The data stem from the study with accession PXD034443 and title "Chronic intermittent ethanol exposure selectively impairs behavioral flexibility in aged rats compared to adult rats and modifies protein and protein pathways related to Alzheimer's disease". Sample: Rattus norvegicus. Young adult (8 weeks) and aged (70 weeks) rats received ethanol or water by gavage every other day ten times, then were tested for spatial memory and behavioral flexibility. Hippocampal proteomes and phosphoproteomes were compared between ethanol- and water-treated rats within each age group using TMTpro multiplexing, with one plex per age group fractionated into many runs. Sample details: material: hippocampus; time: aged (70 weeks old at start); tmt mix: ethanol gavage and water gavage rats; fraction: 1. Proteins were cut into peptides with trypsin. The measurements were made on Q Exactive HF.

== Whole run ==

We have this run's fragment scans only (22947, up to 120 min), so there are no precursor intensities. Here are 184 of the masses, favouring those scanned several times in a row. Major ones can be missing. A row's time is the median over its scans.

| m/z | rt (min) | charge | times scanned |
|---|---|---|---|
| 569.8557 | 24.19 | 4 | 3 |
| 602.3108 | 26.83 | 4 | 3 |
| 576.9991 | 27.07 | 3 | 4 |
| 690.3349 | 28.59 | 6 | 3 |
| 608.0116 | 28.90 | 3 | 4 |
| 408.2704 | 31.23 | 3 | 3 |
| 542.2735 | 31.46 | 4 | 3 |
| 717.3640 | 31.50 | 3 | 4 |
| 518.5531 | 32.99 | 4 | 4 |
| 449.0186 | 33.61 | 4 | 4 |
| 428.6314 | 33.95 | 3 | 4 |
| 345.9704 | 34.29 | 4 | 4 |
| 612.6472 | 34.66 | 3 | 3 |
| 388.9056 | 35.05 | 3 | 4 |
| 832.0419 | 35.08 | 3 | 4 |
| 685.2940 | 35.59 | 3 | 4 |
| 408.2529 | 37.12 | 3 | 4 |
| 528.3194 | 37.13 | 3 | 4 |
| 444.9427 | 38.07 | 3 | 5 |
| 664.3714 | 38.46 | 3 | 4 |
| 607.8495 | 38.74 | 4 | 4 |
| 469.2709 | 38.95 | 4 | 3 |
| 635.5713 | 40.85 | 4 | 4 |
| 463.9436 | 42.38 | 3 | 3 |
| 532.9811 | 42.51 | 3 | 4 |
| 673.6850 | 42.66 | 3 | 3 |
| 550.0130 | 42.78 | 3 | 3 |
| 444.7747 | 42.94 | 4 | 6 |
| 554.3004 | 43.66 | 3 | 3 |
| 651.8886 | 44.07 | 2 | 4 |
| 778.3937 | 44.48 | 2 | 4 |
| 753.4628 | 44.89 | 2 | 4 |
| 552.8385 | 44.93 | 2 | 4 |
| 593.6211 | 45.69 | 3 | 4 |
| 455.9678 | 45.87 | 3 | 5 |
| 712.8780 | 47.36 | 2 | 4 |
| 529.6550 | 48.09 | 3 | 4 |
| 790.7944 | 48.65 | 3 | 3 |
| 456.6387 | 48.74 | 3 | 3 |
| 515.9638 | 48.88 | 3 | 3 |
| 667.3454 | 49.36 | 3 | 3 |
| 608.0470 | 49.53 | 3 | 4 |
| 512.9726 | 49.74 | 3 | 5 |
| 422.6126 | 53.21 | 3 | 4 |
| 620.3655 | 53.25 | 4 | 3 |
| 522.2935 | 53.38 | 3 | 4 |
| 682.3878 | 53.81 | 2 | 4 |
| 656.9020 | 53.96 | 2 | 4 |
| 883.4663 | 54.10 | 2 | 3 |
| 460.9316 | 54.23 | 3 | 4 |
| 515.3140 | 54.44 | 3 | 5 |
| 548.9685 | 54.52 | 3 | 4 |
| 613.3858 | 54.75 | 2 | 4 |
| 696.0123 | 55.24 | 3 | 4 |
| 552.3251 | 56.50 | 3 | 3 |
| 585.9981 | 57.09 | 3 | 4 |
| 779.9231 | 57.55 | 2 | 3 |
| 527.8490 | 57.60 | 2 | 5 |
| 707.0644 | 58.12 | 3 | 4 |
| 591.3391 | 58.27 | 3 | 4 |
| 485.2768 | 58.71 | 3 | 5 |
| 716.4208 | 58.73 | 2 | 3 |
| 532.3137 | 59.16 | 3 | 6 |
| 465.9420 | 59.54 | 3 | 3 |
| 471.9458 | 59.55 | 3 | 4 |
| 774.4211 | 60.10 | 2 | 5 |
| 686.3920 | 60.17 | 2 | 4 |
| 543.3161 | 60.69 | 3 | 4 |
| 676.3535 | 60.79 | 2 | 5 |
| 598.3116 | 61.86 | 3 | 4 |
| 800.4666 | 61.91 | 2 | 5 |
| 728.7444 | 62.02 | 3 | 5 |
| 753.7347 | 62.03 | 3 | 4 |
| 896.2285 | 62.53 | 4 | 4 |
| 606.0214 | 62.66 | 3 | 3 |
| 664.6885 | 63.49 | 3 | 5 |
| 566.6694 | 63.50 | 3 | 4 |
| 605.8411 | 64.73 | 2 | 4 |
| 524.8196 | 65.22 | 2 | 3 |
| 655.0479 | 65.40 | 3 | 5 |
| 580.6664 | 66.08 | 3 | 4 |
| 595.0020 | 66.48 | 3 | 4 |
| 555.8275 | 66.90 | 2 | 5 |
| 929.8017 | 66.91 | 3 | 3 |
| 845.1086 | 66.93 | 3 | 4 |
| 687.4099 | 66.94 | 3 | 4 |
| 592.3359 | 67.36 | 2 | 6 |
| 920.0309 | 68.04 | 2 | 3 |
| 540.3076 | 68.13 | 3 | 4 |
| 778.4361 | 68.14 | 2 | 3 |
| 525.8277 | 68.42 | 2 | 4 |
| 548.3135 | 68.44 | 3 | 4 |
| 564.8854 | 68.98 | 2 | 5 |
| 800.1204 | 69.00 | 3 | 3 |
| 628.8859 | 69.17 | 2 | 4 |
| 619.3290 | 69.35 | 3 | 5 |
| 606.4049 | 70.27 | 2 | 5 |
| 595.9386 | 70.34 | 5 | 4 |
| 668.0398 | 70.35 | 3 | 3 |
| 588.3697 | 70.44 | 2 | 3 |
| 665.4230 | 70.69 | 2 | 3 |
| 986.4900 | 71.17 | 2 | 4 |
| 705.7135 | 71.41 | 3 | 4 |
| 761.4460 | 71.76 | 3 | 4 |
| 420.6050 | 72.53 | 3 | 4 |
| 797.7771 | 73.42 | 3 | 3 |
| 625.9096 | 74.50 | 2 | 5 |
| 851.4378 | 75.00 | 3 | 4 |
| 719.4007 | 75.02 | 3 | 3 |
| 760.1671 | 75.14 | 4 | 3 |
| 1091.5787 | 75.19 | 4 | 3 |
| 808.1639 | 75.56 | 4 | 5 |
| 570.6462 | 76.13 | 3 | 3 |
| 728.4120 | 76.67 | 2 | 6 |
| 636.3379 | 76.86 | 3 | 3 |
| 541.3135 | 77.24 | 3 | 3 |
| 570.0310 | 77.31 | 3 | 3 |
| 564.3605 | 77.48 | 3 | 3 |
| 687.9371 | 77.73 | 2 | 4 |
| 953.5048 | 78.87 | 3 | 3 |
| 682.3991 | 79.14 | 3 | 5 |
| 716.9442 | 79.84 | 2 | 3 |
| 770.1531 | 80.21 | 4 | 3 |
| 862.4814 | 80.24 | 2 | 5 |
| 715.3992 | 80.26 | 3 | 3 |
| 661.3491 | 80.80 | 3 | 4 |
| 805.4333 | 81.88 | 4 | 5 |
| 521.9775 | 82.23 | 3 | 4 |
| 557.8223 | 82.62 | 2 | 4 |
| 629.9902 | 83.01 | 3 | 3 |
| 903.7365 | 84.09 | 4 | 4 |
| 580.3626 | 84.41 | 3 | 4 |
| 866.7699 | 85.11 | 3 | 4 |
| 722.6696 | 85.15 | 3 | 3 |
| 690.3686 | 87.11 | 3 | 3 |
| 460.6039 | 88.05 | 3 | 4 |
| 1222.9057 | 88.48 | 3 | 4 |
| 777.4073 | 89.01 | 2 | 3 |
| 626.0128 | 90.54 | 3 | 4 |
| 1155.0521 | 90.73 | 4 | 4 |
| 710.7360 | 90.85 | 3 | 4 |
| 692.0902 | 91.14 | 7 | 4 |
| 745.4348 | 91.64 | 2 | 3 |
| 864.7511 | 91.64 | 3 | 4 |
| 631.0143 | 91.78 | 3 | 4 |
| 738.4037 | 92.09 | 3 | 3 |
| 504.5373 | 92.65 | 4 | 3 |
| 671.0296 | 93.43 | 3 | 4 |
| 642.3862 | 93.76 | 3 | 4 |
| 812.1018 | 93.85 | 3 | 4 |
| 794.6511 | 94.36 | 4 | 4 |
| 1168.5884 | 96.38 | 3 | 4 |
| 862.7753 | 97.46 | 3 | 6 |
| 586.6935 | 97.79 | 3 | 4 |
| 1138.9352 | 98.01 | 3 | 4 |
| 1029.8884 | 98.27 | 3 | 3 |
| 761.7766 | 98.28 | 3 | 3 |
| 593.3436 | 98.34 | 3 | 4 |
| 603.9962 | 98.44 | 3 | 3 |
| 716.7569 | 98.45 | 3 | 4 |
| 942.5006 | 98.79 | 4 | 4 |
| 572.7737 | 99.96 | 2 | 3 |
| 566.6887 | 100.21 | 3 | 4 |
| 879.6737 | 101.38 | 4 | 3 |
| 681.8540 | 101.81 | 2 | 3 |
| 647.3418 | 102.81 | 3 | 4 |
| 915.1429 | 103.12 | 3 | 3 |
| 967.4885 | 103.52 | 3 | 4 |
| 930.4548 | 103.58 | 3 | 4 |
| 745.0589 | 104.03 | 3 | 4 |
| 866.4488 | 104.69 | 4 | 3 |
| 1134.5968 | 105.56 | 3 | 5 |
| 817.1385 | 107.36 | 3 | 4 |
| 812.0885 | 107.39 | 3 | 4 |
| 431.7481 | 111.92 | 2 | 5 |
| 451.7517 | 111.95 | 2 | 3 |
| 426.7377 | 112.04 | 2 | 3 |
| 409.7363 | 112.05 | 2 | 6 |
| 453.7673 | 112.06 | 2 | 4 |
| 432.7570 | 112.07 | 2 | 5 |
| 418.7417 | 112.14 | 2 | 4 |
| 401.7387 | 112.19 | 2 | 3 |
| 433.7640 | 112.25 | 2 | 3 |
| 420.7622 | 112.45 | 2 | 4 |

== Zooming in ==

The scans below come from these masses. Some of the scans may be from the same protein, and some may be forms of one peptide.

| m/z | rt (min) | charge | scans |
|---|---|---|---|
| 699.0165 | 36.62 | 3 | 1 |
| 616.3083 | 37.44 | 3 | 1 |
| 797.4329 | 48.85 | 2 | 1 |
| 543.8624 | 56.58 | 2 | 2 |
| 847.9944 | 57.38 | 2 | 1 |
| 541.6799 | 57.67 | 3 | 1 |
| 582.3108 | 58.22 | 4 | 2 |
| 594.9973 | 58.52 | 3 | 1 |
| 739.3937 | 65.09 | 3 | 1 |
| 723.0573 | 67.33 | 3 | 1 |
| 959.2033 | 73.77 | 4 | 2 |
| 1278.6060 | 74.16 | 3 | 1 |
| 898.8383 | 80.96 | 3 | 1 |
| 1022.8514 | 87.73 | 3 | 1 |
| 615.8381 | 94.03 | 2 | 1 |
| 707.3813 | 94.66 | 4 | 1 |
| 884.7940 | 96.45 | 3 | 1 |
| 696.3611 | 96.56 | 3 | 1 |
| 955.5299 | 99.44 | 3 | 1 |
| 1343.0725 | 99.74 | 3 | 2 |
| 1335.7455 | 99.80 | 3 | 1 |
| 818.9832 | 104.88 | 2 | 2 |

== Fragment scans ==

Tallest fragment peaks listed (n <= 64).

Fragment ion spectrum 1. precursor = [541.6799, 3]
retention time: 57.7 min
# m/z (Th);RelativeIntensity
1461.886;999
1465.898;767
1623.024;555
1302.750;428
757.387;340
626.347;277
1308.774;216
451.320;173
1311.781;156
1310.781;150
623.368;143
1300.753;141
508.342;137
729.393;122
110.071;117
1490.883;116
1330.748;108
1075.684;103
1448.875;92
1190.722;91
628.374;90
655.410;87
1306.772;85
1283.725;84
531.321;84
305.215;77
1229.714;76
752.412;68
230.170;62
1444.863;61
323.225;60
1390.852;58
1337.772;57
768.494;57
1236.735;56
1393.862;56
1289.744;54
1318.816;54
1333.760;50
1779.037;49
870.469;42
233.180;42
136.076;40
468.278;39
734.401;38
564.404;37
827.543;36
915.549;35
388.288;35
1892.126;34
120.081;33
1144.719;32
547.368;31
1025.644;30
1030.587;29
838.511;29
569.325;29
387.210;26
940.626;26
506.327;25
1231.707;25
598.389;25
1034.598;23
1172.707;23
Candidate: (+304.21)-SRPPLLGFK(+304.21) (good, 85%)
Matched peaks: 1623.024 precursor | 451.320 y1 | 1075.684 y7 | 628.374 b3-NH3 | 655.410 y3 | 531.321 b2-NH3 | 305.215 whole tag | 768.494 y4 | 120.081 imm(F) | 1144.719 a8 | 1025.644 b7 | 838.511 b5-NH3 | 598.389 y2 | 1172.707 b8

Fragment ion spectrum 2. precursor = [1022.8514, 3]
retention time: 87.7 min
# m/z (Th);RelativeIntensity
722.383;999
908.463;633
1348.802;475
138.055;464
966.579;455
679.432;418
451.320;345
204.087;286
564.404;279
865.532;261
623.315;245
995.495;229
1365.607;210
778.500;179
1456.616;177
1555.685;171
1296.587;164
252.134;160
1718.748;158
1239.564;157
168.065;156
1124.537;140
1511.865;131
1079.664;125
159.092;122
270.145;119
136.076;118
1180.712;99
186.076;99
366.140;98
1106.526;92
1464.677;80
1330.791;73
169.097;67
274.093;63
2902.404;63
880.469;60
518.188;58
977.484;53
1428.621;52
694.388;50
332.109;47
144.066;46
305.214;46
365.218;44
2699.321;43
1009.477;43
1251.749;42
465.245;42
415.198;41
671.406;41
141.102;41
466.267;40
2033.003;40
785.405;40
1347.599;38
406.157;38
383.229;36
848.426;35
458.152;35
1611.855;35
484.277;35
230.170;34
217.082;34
Candidate: (+304.21)-C(+57.02)SAVWSEDGC(+57.02)VYPATITSVDLK(+304.21) (firm, 99%)
Matched peaks: 722.383 b4 | 908.463 b5 | 1348.802 y10 | 966.579 y6 | 679.432 y3 | 451.320 y1 | 564.404 y2 | 865.532 y5 | 623.315 b3 | 995.495 b6 | 778.500 y4 | 1456.616 b10 | 1555.685 b11 | 1296.587 b9 | 252.134 internal-PAT-H2O | 1718.748 b12 | 1239.564 b8 | 1124.537 b7 | 1511.865 y11 | 1079.664 y7 | 159.092 imm(W) | 270.145 internal-PAT | 136.076 imm(Y) | 1180.712 y8 | 1106.526 b7-H2O | 1330.791 y10-H2O | 169.097 internal-PA | 880.469 a5 | 518.188 internal-WSED | 977.484 b6-H2O | 1428.621 a10 | 694.388 a4 | 332.109 internal-SED | 305.214 whole tag | 1251.749 y9 | 465.245 b1 | 141.102 internal-PA-CO | 383.229 internal-PATI | 484.277 internal-PATIT | 217.082 internal-SE

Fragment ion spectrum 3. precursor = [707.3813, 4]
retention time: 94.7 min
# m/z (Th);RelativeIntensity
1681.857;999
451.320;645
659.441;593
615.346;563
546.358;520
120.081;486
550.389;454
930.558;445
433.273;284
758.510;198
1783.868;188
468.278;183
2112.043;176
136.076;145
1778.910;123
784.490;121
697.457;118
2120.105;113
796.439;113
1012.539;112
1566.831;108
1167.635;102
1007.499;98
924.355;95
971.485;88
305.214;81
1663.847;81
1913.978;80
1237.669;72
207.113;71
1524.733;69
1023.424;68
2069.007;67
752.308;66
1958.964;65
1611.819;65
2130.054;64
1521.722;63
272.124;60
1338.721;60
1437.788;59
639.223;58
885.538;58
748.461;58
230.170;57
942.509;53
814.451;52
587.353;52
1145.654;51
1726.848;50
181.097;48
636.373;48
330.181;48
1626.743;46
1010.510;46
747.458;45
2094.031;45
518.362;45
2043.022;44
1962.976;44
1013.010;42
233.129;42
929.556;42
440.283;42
Candidate: (+304.21)-QILVGDIGDTVEDPYTSFVK(+304.21) plus a sodium ion in place of a proton (+21.982 Da), site not determined (good, 90%)
Matched peaks: 1681.857 b13 | 451.320 y1 | 659.441 b3 | 546.358 b2 | 120.081 imm(F) | 550.389 y2 | 930.558 b6 | 433.273 b1 | 758.510 b4 | 1783.868 y13 | 2112.043 b17-H2O | 136.076 imm(Y) | 1778.910 b14 | 784.490 y4 | 697.457 y3 | 1566.831 b12 | 305.214 whole tag | 1663.847 b13-H2O | 1237.669 b9 | 2069.007 y16 | 2130.054 b17 | 272.124 internal-VGD | 1338.721 b10 | 1437.788 b11 | 885.538 y5 | 1145.654 y7 | 1726.848 y12 | 518.362 a2 | 2043.022 b16

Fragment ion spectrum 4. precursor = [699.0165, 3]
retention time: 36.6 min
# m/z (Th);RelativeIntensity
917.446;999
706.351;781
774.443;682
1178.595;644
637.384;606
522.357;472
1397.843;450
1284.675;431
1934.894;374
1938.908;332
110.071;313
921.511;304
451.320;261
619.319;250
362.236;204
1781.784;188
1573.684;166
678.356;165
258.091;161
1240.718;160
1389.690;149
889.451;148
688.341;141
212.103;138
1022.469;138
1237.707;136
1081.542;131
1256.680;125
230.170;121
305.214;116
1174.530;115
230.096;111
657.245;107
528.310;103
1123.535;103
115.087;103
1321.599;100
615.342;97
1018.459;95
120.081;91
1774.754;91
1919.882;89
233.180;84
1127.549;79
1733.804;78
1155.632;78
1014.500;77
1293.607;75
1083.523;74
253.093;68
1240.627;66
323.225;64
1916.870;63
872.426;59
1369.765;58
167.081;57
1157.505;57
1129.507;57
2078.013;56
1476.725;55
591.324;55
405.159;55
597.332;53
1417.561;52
Candidate: (+304.21)-GPC(+57.02)SPNPC(+57.02)FHDAK(+304.21) (firm, 99%)
Matched peaks: 917.446 b6 | 706.351 b4 | 774.443 y4 | 1178.595 y7 | 637.384 y3 | 522.357 y2 | 110.071 imm(H) | 921.511 y5 | 451.320 y1 | 619.319 b3 | 362.236 b1 | 1573.684 b11 | 678.356 a4 | 258.091 internal-PC(+57.02) | 1389.690 y9 | 889.451 a6 | 688.341 b4-H2O | 212.103 internal-PN | 1081.542 y6 | 305.214 whole tag | 1174.530 b8 | 230.096 internal-PC(+57.02)-CO | 657.245 internal-PC(+57.02)FHD | 1321.599 b9 | 120.081 imm(F) | 1733.804 y12 | 1014.500 b7 | 1293.607 a9 | 253.093 internal-HD | 1157.505 b8-NH3 | 1476.725 y10 | 591.324 a3 | 405.159 internal-PC(+57.02)F

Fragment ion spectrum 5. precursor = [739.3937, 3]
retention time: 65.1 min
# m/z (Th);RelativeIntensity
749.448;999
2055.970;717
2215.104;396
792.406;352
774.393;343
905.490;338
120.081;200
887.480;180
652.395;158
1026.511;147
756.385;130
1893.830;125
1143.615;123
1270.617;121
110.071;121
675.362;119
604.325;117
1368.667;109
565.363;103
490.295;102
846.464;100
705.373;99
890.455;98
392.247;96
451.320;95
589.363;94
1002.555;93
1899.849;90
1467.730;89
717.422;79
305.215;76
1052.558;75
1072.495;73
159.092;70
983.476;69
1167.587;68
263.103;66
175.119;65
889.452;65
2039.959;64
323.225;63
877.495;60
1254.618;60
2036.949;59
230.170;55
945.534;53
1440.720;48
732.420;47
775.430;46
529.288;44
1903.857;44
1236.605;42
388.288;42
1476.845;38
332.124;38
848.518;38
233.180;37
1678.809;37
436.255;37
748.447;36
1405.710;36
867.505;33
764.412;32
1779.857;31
Candidate: (+304.21)-SPDTSIFDSNVPSNK(+304.21) (firm, 99%)
Matched peaks: 749.448 y4 | 792.406 b5 | 774.393 b5-H2O | 905.490 b6 | 120.081 imm(F) | 887.480 b6-H2O | 652.395 y3 | 604.325 b3 | 1368.667 b10 | 565.363 y2 | 705.373 b4 | 392.247 b1 | 451.320 y1 | 1467.730 b11 | 305.215 whole tag | 1052.558 b7 | 1167.587 b8 | 263.103 internal-FD | 877.495 a6 | 1254.618 b9 | 945.534 y6-NH3 | 732.420 y4-NH3 | 1236.605 b9-H2O | 848.518 y5 | 764.412 a5

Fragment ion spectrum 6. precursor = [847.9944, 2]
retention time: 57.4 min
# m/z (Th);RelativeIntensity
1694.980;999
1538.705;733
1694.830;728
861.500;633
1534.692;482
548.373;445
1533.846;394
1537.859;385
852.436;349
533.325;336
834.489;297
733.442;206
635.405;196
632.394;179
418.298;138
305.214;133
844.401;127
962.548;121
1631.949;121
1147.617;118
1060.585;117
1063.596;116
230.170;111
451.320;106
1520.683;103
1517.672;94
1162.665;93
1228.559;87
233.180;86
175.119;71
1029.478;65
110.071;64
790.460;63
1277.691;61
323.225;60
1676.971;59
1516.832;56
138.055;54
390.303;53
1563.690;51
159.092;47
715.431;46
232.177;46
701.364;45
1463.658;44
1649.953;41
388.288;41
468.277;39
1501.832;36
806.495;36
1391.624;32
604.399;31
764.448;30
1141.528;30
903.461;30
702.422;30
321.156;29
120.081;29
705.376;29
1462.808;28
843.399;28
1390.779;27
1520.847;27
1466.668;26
Candidate: (+304.21)-LDVTTPESPK(+304.21) (firm, 99%)
Matched peaks: 1694.980 precursor | 861.500 y5 | 548.373 y2 | 533.325 b2 | 834.489 b5 | 733.442 b4 | 635.405 y3 | 632.394 b3 | 418.298 b1 | 305.214 whole tag | 962.548 y6 | 1147.617 b8 | 1060.585 b7 | 1063.596 y7 | 451.320 y1 | 1162.665 y8 | 1277.691 y9 | 390.303 a1 | 715.431 b4-H2O | 806.495 a5 | 604.399 a3 | 764.448 y4
Another precursor seems to contribute: (+304.21)-YSSSDWVTQYR [z=2] - 175.119 y1 | 844.401 b5 | 852.436 y6 | 1141.528 y9 | 1228.559 y10

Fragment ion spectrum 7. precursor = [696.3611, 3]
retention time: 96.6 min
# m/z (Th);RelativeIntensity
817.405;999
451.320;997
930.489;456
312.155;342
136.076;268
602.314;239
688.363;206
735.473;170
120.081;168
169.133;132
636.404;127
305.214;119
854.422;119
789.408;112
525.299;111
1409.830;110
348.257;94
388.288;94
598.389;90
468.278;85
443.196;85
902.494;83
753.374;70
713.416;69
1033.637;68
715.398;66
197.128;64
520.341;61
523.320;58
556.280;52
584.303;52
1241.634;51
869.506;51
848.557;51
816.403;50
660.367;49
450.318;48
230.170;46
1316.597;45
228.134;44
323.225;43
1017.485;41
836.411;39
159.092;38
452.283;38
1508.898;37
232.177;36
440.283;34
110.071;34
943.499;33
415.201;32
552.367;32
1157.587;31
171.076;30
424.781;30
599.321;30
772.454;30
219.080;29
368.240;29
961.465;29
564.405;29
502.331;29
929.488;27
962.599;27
Candidate: (+304.21)-YGYEIPVDMLC(+47.98)K(+304.21) (good, 90%)
Matched peaks: 817.405 b4 | 451.320 y1 | 930.489 b5 | 312.155 internal-PVD | 136.076 imm(Y) | 602.314 y2 | 688.363 b3 | 169.133 internal-PV-CO | 305.214 whole tag | 789.408 a4 | 525.299 b2 | 468.278 b1 | 443.196 internal-PVDM | 902.494 a5 | 715.398 y3 | 197.128 internal-PV | 556.280 internal-PVDML | 584.303 y2-H2O | 1241.634 b8 | 660.367 a3 | 440.283 a1 | 1157.587 y7 | 961.465 y5

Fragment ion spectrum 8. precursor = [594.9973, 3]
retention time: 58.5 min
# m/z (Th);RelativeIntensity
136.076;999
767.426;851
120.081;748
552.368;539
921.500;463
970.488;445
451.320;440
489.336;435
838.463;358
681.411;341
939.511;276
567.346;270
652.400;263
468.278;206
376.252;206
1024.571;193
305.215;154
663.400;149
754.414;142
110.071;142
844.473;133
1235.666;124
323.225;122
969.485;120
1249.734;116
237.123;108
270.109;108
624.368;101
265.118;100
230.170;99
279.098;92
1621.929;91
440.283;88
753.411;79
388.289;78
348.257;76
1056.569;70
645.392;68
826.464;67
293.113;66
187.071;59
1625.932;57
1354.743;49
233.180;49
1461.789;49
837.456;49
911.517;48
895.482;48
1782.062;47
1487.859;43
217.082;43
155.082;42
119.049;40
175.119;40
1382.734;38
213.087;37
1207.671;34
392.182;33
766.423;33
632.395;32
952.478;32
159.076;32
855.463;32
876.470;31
Candidate: (+304.21)-ALYDATYETK(+304.21) (firm, 99%)
Matched peaks: 136.076 imm(Y) | 767.426 b4 | 552.368 y2 | 921.500 b6-H2O | 451.320 y1 | 489.336 b2 | 838.463 b5 | 681.411 y3 | 939.511 b6 | 652.400 b3 | 376.252 b1 | 305.215 whole tag | 663.400 y3-H2O | 844.473 y4 | 237.123 internal-TY-CO | 265.118 internal-TY | 279.098 internal-YD | 348.257 a1 | 826.464 y4-H2O | 293.113 internal-YE | 187.071 internal-DA | 911.517 a6 | 392.182 internal-LYD | 159.076 internal-DA-CO

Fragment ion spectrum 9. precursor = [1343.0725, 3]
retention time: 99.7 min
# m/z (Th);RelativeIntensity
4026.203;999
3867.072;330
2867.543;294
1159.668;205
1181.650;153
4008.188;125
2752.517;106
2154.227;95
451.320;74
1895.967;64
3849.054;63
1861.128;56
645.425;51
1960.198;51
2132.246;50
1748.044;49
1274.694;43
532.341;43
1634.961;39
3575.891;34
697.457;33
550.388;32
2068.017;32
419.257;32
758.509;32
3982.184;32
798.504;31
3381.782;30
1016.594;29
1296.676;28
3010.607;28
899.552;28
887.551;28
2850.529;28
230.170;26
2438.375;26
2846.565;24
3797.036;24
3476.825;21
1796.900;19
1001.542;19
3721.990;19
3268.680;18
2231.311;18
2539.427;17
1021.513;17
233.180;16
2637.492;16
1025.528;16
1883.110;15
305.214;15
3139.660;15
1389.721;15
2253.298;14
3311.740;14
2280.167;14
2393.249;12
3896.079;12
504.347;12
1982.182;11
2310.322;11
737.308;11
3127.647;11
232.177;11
Candidate: unknown

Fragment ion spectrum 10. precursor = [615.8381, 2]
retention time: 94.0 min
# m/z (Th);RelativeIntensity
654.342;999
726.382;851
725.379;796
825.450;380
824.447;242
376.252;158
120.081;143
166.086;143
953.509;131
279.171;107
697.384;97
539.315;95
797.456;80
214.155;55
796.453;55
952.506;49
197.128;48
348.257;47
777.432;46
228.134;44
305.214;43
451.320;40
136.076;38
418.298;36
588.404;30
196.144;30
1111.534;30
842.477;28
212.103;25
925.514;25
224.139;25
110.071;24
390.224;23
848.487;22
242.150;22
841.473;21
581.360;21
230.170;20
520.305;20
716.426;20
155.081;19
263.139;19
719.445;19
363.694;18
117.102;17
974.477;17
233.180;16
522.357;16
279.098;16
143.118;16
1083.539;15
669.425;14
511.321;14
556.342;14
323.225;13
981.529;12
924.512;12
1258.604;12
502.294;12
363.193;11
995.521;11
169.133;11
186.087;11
Candidate: (+304.21)-AYDAVQLF (firm, 99%)
Matched peaks: 654.342 b3 | 725.379 b4 | 824.447 b5 | 376.252 b1 | 120.081 imm(F) | 166.086 y1 | 279.171 y2 | 697.384 a4 | 539.315 b2 | 214.155 internal-QL-CO | 796.453 a5 | 952.506 b6 | 348.257 a1 | 228.134 internal-VQ | 305.214 whole tag | 136.076 imm(Y) | 242.150 internal-QL | 279.098 internal-YD | 511.321 a2 | 924.512 a6

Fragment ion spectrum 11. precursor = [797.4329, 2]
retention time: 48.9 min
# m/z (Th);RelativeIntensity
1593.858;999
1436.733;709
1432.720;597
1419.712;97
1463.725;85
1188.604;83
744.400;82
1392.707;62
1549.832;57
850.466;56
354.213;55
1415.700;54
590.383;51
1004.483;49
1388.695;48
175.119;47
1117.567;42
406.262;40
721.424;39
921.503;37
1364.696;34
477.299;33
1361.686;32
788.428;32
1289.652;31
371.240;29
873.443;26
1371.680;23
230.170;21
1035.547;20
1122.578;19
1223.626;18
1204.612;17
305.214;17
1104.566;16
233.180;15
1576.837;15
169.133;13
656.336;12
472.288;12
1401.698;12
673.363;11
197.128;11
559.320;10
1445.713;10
Candidate: (+304.21)-TALMEANSTPVR (firm, 99%)
Matched peaks: 1593.858 precursor | 1188.604 y11 | 744.400 y7 | 850.466 b5 | 354.213 y3-NH3 | 590.383 b3 | 1004.483 y9 | 175.119 y1 | 1117.567 y10 | 406.262 b1 | 721.424 b4 | 921.503 b6 | 477.299 b2 | 788.428 precursor-H2O^2 | 371.240 y3 | 873.443 y8 | 1035.547 b7 | 1122.578 b8 | 1223.626 b9 | 305.214 whole tag | 1104.566 b8-H2O | 656.336 y6-NH3 | 472.288 y4 | 673.363 y6 | 559.320 y5

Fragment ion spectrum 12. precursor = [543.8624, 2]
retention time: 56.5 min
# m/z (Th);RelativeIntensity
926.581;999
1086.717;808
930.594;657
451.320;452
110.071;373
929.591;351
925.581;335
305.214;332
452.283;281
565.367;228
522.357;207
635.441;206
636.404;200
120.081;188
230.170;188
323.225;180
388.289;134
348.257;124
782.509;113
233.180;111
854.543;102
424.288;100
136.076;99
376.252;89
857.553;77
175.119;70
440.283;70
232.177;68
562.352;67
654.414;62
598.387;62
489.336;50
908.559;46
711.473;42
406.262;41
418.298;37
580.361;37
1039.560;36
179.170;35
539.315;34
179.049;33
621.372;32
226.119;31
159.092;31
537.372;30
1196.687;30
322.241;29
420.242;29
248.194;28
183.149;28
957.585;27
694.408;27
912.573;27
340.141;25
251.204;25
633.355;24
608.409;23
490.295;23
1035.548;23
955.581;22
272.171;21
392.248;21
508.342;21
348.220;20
Candidate: unidentified

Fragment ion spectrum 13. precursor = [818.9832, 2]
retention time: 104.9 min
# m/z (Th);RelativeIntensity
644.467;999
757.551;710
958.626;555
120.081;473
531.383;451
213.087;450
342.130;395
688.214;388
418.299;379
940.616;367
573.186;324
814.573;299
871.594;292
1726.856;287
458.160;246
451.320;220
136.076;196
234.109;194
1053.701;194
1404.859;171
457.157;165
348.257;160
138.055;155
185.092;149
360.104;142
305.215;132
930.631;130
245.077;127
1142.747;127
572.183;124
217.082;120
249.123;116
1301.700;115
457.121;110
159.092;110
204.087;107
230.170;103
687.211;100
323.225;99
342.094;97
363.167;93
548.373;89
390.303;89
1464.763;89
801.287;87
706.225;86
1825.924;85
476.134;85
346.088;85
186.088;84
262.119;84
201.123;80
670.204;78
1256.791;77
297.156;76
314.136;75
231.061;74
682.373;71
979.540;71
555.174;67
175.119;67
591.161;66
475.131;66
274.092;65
Candidate: (+304.21)-ILIIGGSIANFTN (firm, 99%)
Matched peaks: 644.467 b3 | 757.551 b4 | 958.626 b7 | 120.081 imm(F) | 531.383 b2 | 418.299 b1 | 940.616 b7-H2O | 814.573 b5 | 871.594 b6 | 234.109 y2 | 1053.701 b8-H2O | 305.215 whole tag | 930.631 a7 | 1142.747 b9 | 217.082 y2-NH3 | 249.123 internal-FT | 363.167 y3-H2O | 390.303 a1 | 186.088 internal-AN | 262.119 internal-NF | 201.123 internal-SI | 1256.791 b10

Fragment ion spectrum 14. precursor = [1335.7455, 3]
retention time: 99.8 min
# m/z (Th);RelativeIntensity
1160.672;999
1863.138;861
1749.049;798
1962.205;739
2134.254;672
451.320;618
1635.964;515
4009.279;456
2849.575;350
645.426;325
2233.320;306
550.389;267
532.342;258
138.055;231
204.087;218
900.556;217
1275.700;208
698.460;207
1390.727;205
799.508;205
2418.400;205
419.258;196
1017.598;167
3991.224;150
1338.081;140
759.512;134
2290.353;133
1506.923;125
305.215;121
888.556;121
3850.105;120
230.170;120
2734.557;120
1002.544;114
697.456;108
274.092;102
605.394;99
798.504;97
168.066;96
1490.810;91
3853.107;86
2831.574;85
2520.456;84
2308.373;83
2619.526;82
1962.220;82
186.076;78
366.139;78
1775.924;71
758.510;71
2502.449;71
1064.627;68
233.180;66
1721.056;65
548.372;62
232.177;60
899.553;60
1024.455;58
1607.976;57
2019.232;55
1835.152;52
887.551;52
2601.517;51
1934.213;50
Candidate: (+304.21)-NIILEEGK(+304.21)EILVGDVGQTVDDPYTTFVK(+304.21) (good, 90%)
Matched peaks: 451.320 y1 | 645.426 b3 | 550.389 y2 | 532.342 b2 | 419.258 b1 | 305.215 whole tag | 697.456 y3 | 798.504 y4 | 758.510 b4 | 899.553 y5 | 887.551 b5

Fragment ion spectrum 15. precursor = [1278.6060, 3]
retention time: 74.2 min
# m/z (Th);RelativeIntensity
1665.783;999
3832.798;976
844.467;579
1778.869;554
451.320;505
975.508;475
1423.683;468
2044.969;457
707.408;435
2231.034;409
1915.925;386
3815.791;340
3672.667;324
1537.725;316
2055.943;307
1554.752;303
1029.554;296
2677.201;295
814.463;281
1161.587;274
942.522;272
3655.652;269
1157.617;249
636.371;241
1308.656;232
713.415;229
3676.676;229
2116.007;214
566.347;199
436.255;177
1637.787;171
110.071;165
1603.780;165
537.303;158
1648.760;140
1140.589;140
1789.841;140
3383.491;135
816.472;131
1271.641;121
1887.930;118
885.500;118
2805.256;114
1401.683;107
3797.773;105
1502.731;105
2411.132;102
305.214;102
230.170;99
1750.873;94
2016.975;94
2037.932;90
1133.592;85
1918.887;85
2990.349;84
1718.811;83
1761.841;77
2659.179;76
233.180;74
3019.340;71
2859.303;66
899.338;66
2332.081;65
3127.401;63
Candidate: (+304.21)-MTVAHMWFDNQIHEADTTEDQSGATFDK(+304.21) (firm, 99%)
Matched peaks: 1665.783 b11 | 844.467 b5 | 1778.869 b12 | 451.320 y1 | 975.508 b6 | 1423.683 b9 | 2044.969 b14 | 707.408 b4 | 2231.034 b16 | 1915.925 b13 | 1537.725 b10 | 2055.943 y16 | 1029.554 y7 | 2677.201 b20 | 814.463 y4 | 1161.587 b7 | 942.522 y6 | 1157.617 y8 | 636.371 b3 | 1308.656 b8 | 713.415 y3 | 2116.007 b15 | 566.347 y2 | 436.255 b1 | 1637.787 a11 | 110.071 imm(H) | 1603.780 y12 | 537.303 b2 | 1648.760 b11-NH3 | 1140.589 y8-NH3 | 1789.841 y14 | 3383.491 b27 | 816.472 a5 | 1887.930 a13 | 885.500 y5 | 2805.256 b21 | 1401.683 y10 | 1502.731 y11 | 2411.132 y19 | 305.214 whole tag | 1750.873 a12 | 2016.975 a14 | 2037.932 y16-H2O | 1133.592 a7 | 1918.887 y15 | 2990.349 y23 | 1718.811 y13 | 1761.841 b12-NH3 | 2659.179 b20-H2O | 2859.303 y22 | 2332.081 b17 | 3127.401 y24

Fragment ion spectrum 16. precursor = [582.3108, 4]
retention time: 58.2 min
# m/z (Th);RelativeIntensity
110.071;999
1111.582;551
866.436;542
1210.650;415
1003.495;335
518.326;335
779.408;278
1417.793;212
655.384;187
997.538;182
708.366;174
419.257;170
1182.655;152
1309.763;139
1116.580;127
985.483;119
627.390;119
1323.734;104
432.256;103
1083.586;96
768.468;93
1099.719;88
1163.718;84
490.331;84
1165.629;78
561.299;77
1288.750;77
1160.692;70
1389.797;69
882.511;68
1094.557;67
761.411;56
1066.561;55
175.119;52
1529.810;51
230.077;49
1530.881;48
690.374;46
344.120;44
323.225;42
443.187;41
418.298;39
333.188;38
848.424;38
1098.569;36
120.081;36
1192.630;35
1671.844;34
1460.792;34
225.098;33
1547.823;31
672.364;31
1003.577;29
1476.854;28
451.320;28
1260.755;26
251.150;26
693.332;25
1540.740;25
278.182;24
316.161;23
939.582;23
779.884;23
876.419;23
Candidate: (+304.21)-NVHINDNVLHSAFEVGTR (firm, 99%)
Matched peaks: 110.071 imm(H) | 1111.582 b7 | 866.436 y8 | 1210.650 b8 | 1003.495 y9 | 518.326 b2 | 779.408 y7 | 655.384 b3 | 997.538 b6 | 708.366 y6 | 419.257 b1 | 1182.655 a8 | 1116.580 y10 | 985.483 y9-H2O | 627.390 a3 | 1323.734 b9 | 432.256 y4 | 1083.586 a7 | 768.468 b4 | 490.331 a2 | 561.299 y5 | 882.511 b5 | 1094.557 b7-NH3 | 175.119 y1 | 1529.810 b11-H2O | 230.077 internal-ND | 344.120 internal-NDN | 443.187 internal-NDNV | 333.188 y3 | 848.424 y8-H2O | 1098.569 y10-H2O | 120.081 imm(F) | 1192.630 b8-H2O | 1671.844 y15 | 1460.792 b10 | 225.098 internal-HS | 1547.823 b11 | 251.150 internal-HI | 1540.740 y14-H2O | 316.161 y3-NH3 | 779.884 y14^2

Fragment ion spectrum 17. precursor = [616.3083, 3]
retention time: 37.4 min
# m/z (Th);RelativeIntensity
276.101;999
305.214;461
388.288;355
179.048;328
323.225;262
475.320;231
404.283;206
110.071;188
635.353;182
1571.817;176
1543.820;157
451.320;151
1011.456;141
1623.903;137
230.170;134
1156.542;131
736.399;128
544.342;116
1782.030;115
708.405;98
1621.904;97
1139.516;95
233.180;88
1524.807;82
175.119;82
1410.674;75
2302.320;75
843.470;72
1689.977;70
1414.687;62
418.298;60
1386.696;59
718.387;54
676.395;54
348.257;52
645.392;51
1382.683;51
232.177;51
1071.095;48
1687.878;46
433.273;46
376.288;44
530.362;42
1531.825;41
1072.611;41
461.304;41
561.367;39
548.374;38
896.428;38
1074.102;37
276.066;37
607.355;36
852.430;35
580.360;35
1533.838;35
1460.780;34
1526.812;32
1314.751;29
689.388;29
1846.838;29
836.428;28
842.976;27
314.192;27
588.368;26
Candidate: (+304.21)-VAC(+57.02)TC(+57.02)DQK(+304.21)PC(+57.02) (firm, 99%)
Matched peaks: 276.101 y2 | 305.214 whole tag | 179.048 y1 | 475.320 b2 | 404.283 b1 | 635.353 b3 | 1571.817 b8 | 1543.820 a8 | 1011.456 b6 | 736.399 b4 | 708.405 y3 | 1139.516 b7 | 718.387 b4-H2O | 676.395 internal-DQK(+304.21) | 376.288 a1 | 530.362 internal-K(+304.21)P | 561.367 internal-QK(+304.21) | 896.428 b5 | 276.066 internal-C(+57.02)D | 607.355 a3 | 836.428 internal-C(+57.02)DQK(+304.21)

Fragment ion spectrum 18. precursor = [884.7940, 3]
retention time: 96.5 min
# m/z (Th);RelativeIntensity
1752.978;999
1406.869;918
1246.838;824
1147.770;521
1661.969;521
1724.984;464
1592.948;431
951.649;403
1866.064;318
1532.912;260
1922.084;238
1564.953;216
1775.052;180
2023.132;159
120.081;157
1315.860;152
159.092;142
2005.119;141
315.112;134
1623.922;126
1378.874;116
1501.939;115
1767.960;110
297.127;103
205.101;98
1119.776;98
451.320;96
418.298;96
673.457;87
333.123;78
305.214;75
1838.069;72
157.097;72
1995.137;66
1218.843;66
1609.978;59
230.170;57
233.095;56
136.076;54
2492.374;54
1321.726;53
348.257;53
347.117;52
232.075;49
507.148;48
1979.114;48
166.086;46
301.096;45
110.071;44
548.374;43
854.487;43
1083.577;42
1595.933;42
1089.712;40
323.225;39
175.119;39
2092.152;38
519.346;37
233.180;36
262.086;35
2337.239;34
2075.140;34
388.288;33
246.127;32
Candidate: (+304.21)-LTK(+304.21)PVVC(+57.02)WC(+57.02)IGTC(+57.02)ATMF (firm, 99%)
Matched peaks: 1752.978 b9 | 1406.869 b7 | 1246.838 b6 | 1147.770 b5 | 1724.984 a9 | 1592.948 b8 | 951.649 b3 | 1866.064 b10 | 1564.953 a8 | 120.081 imm(F) | 159.092 imm(W) | 315.112 internal-TC(+57.02)A-H2O | 1378.874 a7 | 297.127 y2 | 205.101 internal-TM-CO | 1119.776 a5 | 418.298 b1 | 333.123 internal-TC(+57.02)A | 305.214 whole tag | 1838.069 a10 | 1218.843 a6 | 233.095 internal-TM | 347.117 internal-C(+57.02)W | 232.075 internal-C(+57.02)A | 507.148 internal-C(+57.02)WC(+57.02) | 166.086 y1 | 1083.577 b13-H2O^2 | 519.346 b2 | 262.086 internal-TC(+57.02)

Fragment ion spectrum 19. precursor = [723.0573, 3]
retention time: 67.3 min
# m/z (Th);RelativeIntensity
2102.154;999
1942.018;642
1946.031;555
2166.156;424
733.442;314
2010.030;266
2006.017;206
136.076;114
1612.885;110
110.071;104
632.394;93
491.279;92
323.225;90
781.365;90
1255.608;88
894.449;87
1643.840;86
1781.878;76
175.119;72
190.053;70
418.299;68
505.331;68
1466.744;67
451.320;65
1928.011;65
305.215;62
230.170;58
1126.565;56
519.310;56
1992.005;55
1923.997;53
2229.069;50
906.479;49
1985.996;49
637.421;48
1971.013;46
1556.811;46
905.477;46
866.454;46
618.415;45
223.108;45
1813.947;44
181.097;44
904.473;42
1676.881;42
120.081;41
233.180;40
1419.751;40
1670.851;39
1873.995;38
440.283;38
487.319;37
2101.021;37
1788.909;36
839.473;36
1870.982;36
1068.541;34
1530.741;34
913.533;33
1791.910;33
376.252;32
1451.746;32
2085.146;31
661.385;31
Candidate: unassigned

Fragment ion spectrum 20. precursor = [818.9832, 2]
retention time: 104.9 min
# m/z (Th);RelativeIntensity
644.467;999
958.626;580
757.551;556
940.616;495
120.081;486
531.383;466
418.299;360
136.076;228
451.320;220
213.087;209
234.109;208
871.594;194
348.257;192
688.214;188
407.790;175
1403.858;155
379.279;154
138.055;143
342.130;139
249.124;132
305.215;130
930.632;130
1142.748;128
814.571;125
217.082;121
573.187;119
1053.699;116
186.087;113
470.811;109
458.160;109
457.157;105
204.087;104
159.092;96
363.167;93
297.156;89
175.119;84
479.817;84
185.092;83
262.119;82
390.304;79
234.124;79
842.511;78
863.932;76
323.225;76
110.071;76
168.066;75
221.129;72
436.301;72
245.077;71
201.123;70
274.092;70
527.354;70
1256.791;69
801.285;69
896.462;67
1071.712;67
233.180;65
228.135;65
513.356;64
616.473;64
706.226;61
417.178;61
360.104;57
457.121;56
The same precursor as scan 13 and at about the same time. Shared peaks include scan 13's b3, b4, b5, b6, b7, b9, b10 and y2.
Candidate: (+304.21)-ILIIGGSIANFTN (firm, 99%)
Matched peaks: 644.467 b3 | 958.626 b7 | 757.551 b4 | 940.616 b7-H2O | 120.081 imm(F) | 531.383 b2 | 418.299 b1 | 234.109 y2 | 871.594 b6 | 1403.858 b11 | 249.124 internal-FT | 305.215 whole tag | 930.632 a7 | 1142.748 b9 | 814.571 b5 | 217.082 y2-NH3 | 1053.699 b8-H2O | 186.087 internal-AN | 363.167 y3-H2O | 262.119 internal-NF | 390.304 a1 | 234.124 internal-NF-CO | 221.129 internal-FT-CO | 201.123 internal-SI | 1256.791 b10 | 1071.712 b8 | 228.135 internal-IGG | 616.473 a3

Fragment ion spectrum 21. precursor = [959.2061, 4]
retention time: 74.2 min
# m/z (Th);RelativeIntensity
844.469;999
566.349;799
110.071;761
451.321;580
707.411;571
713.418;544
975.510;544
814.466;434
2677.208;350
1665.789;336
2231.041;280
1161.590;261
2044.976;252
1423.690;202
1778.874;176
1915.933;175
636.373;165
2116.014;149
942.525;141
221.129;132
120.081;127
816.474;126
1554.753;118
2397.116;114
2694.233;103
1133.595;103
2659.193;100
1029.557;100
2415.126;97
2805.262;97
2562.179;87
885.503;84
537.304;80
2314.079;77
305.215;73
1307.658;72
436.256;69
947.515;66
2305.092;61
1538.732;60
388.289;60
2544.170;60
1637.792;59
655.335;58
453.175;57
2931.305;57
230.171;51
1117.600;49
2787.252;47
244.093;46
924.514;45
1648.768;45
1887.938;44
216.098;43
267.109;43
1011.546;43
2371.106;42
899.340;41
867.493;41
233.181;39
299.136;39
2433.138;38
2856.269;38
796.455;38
The same neutral mass as scan 15, at another charge and at about the same time. The peaks in common include scan 15's b21, y1, y2, y3, y4, y5, y6 and y7.
Candidate: (+304.21)-MTVAHMWFDNQIHEADTTEDQSGATFDK(+304.21) (firm, 99%)
Matched peaks: 844.469 b5 | 566.349 y2 | 110.071 imm(H) | 451.321 y1 | 707.411 b4 | 713.418 y3 | 975.510 b6 | 814.466 y4 | 2677.208 b20 | 1665.789 b11 | 2231.041 b16 | 1161.590 b7 | 2044.976 b14 | 1423.690 b9 | 1778.874 b12 | 1915.933 b13 | 636.373 b3 | 2116.014 b15 | 942.525 y6 | 120.081 imm(F) | 816.474 a5 | 1133.595 a7 | 2659.193 b20-H2O | 1029.557 y7 | 2415.126 b18-H2O | 2805.262 b21 | 2562.179 b19 | 885.503 y5 | 537.304 b2 | 2314.079 b17-H2O | 305.215 whole tag | 436.256 b1 | 947.515 a6 | 2544.170 b19-H2O | 1637.792 a11 | 453.175 internal-HEAD | 2931.305 b23-H2O | 2787.252 b21-H2O | 244.093 internal-DQ | 924.514 y6-H2O | 1648.768 b11-NH3 | 1887.938 a13 | 216.098 internal-QS | 267.109 internal-HE | 1011.546 y7-H2O | 867.493 y5-H2O | 2433.138 b18 | 796.455 y4-H2O

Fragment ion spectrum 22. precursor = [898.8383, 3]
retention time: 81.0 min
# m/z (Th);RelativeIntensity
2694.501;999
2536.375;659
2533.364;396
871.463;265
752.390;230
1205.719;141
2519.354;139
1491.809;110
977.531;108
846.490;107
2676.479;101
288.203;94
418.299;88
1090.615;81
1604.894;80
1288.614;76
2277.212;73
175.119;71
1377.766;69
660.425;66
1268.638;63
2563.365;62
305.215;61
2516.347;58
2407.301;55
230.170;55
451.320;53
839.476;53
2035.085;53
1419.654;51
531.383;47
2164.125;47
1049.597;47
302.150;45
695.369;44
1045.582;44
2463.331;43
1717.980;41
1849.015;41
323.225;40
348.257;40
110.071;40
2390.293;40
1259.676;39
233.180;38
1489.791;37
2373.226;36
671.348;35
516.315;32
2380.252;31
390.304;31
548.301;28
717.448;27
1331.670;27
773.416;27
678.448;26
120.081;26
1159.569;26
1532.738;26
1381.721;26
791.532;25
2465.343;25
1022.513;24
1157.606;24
Candidate: (+304.21)-LLEGEMLLNGDK(+304.21)QEVEIR (firm, 99%)
Matched peaks: 2694.501 precursor | 1205.719 y7 | 1491.809 y10 | 977.531 b6 | 846.490 b5 | 288.203 y2 | 418.299 b1 | 1090.615 b7 | 1604.894 y11 | 2277.212 y17 | 175.119 y1 | 1377.766 y9 | 660.425 b3 | 305.215 whole tag | 2407.301 b16 | 2035.085 y15 | 531.383 b2 | 2164.125 y16 | 1717.980 y12 | 1849.015 y13 | 2390.293 b16-NH3 | 1489.791 b11 | 516.315 y4 | 390.304 a1 | 717.448 b4 | 773.416 y6

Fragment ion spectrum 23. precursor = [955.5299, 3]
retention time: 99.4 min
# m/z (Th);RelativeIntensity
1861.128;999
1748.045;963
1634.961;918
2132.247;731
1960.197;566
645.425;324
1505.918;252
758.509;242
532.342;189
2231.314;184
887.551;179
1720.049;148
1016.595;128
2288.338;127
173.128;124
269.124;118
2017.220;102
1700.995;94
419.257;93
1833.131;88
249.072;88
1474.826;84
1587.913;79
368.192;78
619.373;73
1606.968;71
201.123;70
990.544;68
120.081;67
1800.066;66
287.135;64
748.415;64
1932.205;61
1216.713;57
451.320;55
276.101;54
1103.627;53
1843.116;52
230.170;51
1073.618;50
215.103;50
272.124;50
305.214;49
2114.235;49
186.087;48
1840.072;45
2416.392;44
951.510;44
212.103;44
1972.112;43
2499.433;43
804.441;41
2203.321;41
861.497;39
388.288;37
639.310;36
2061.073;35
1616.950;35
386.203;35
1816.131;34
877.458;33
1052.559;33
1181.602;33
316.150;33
Compared with scan 14, this peptide measures about 1140.65 Da lighter. The peaks in common include that scan's b1, b2, b3, b4 and b5.
Candidate: (+304.21)-NIILEEGK(+304.21)EILVGDVGQTVDD (firm, 99%)
Matched peaks: 1861.128 b11 | 1748.045 b10 | 1634.961 b9 | 2132.247 b14 | 1960.197 b12 | 645.425 b3 | 1505.918 b8 | 758.509 b4 | 532.342 b2 | 2231.314 b15 | 887.551 b5 | 1720.049 a10 | 1016.595 b6 | 2288.338 b16 | 173.128 internal-TV-CO | 269.124 internal-GQT-H2O | 2017.220 b13 | 419.257 b1 | 1833.131 a11 | 249.072 y2 | 619.373 internal-EGK(+304.21) | 1606.968 a9 | 201.123 internal-TV | 287.135 internal-GQT | 748.415 internal-EEGK(+304.21) | 1932.205 a12 | 1843.116 b11-H2O | 1073.618 b7 | 215.103 internal-DV | 272.124 internal-VGD | 305.214 whole tag | 2114.235 b14-H2O | 186.087 internal-GQ | 2416.392 b17 | 2499.433 b18-H2O | 2203.321 a15 | 1616.950 b9-H2O | 386.203 internal-VGQT | 316.150 internal-TVD

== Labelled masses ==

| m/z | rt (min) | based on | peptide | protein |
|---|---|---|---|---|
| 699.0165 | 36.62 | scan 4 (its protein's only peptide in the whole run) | (+304.21)-GPC(+57.02)SPNPC(+57.02)FHDAK(+304.21) | Mfge8 (rests on one peptide) |
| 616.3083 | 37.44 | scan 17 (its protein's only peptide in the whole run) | (+304.21)-VAC(+57.02)TC(+57.02)DQK(+304.21)PC(+57.02) | Gad2 (rests on one peptide) |
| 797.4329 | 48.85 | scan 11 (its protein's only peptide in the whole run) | (+304.21)-TALMEANSTPVR | Plekhb1 (rests on one peptide) |
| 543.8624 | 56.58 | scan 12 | unlabelled | - |
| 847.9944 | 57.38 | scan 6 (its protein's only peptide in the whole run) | (+304.21)-LDVTTPESPK(+304.21) | Spire1 (rests on one peptide) |
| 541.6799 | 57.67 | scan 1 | (+304.21)-SRPPLLGFK(+304.21) | Ube3c |
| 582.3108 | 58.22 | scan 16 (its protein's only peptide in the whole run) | (+304.21)-NVHINDNVLHSAFEVGTR | Gfus (rests on one peptide) |
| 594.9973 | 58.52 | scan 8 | (+304.21)-ALYDATYETK(+304.21) | Cfl1 |
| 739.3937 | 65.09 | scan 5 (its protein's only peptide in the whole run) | (+304.21)-SPDTSIFDSNVPSNK(+304.21) | Zc3h14 (rests on one peptide) |
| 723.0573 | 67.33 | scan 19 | unlabelled | - |
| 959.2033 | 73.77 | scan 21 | (+304.21)-MTVAHMWFDNQIHEADTTEDQSGATFDK(+304.21) | Atp1a2 |
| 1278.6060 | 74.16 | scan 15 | (+304.21)-MTVAHMWFDNQIHEADTTEDQSGATFDK(+304.21) | Atp1a2 |
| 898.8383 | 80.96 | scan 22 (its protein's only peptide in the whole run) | (+304.21)-LLEGEMLLNGDK(+304.21)QEVEIR | Qng1 (rests on one peptide) |
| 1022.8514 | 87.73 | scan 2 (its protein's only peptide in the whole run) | (+304.21)-C(+57.02)SAVWSEDGC(+57.02)VYPATITSVDLK(+304.21) | Smn1 (rests on one peptide) |
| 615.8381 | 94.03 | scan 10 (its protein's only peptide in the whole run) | (+304.21)-AYDAVQLF | Gnaz (rests on one peptide) |
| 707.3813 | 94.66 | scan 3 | (+304.21)-QILVGDIGDTVEDPYTSFVK(+304.21) plus a sodium ion in place of a proton (+21.982 Da), site not determined | a variant or close relative of Cfl1 |
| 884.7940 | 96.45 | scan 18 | (+304.21)-LTK(+304.21)PVVC(+57.02)WC(+57.02)IGTC(+57.02)ATMF | Acly |
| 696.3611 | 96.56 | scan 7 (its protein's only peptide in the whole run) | (+304.21)-YGYEIPVDMLC(+47.98)K(+304.21) | Psma6 (rests on one peptide) |
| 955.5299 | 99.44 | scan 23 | (+304.21)-NIILEEGK(+304.21)EILVGDVGQTVDD | Cfl1 |
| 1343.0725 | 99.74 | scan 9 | unlabelled | - |
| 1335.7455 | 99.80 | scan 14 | (+304.21)-NIILEEGK(+304.21)EILVGDVGQTVDDPYTTFVK(+304.21) | Cfl1 |
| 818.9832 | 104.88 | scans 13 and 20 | (+304.21)-ILIIGGSIANFTN | Acly |

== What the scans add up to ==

- Scans 3, 8, 14 and 23: 4 peptides of Cofilin-1 (Cfl1, P45592) or of its close relatives.
- Scans 13, 18 and 20: 2 peptides of ATP-citrate synthase (Acly, P16638). These scans cover residues 337-349 and 735-751 of its 1100 residues.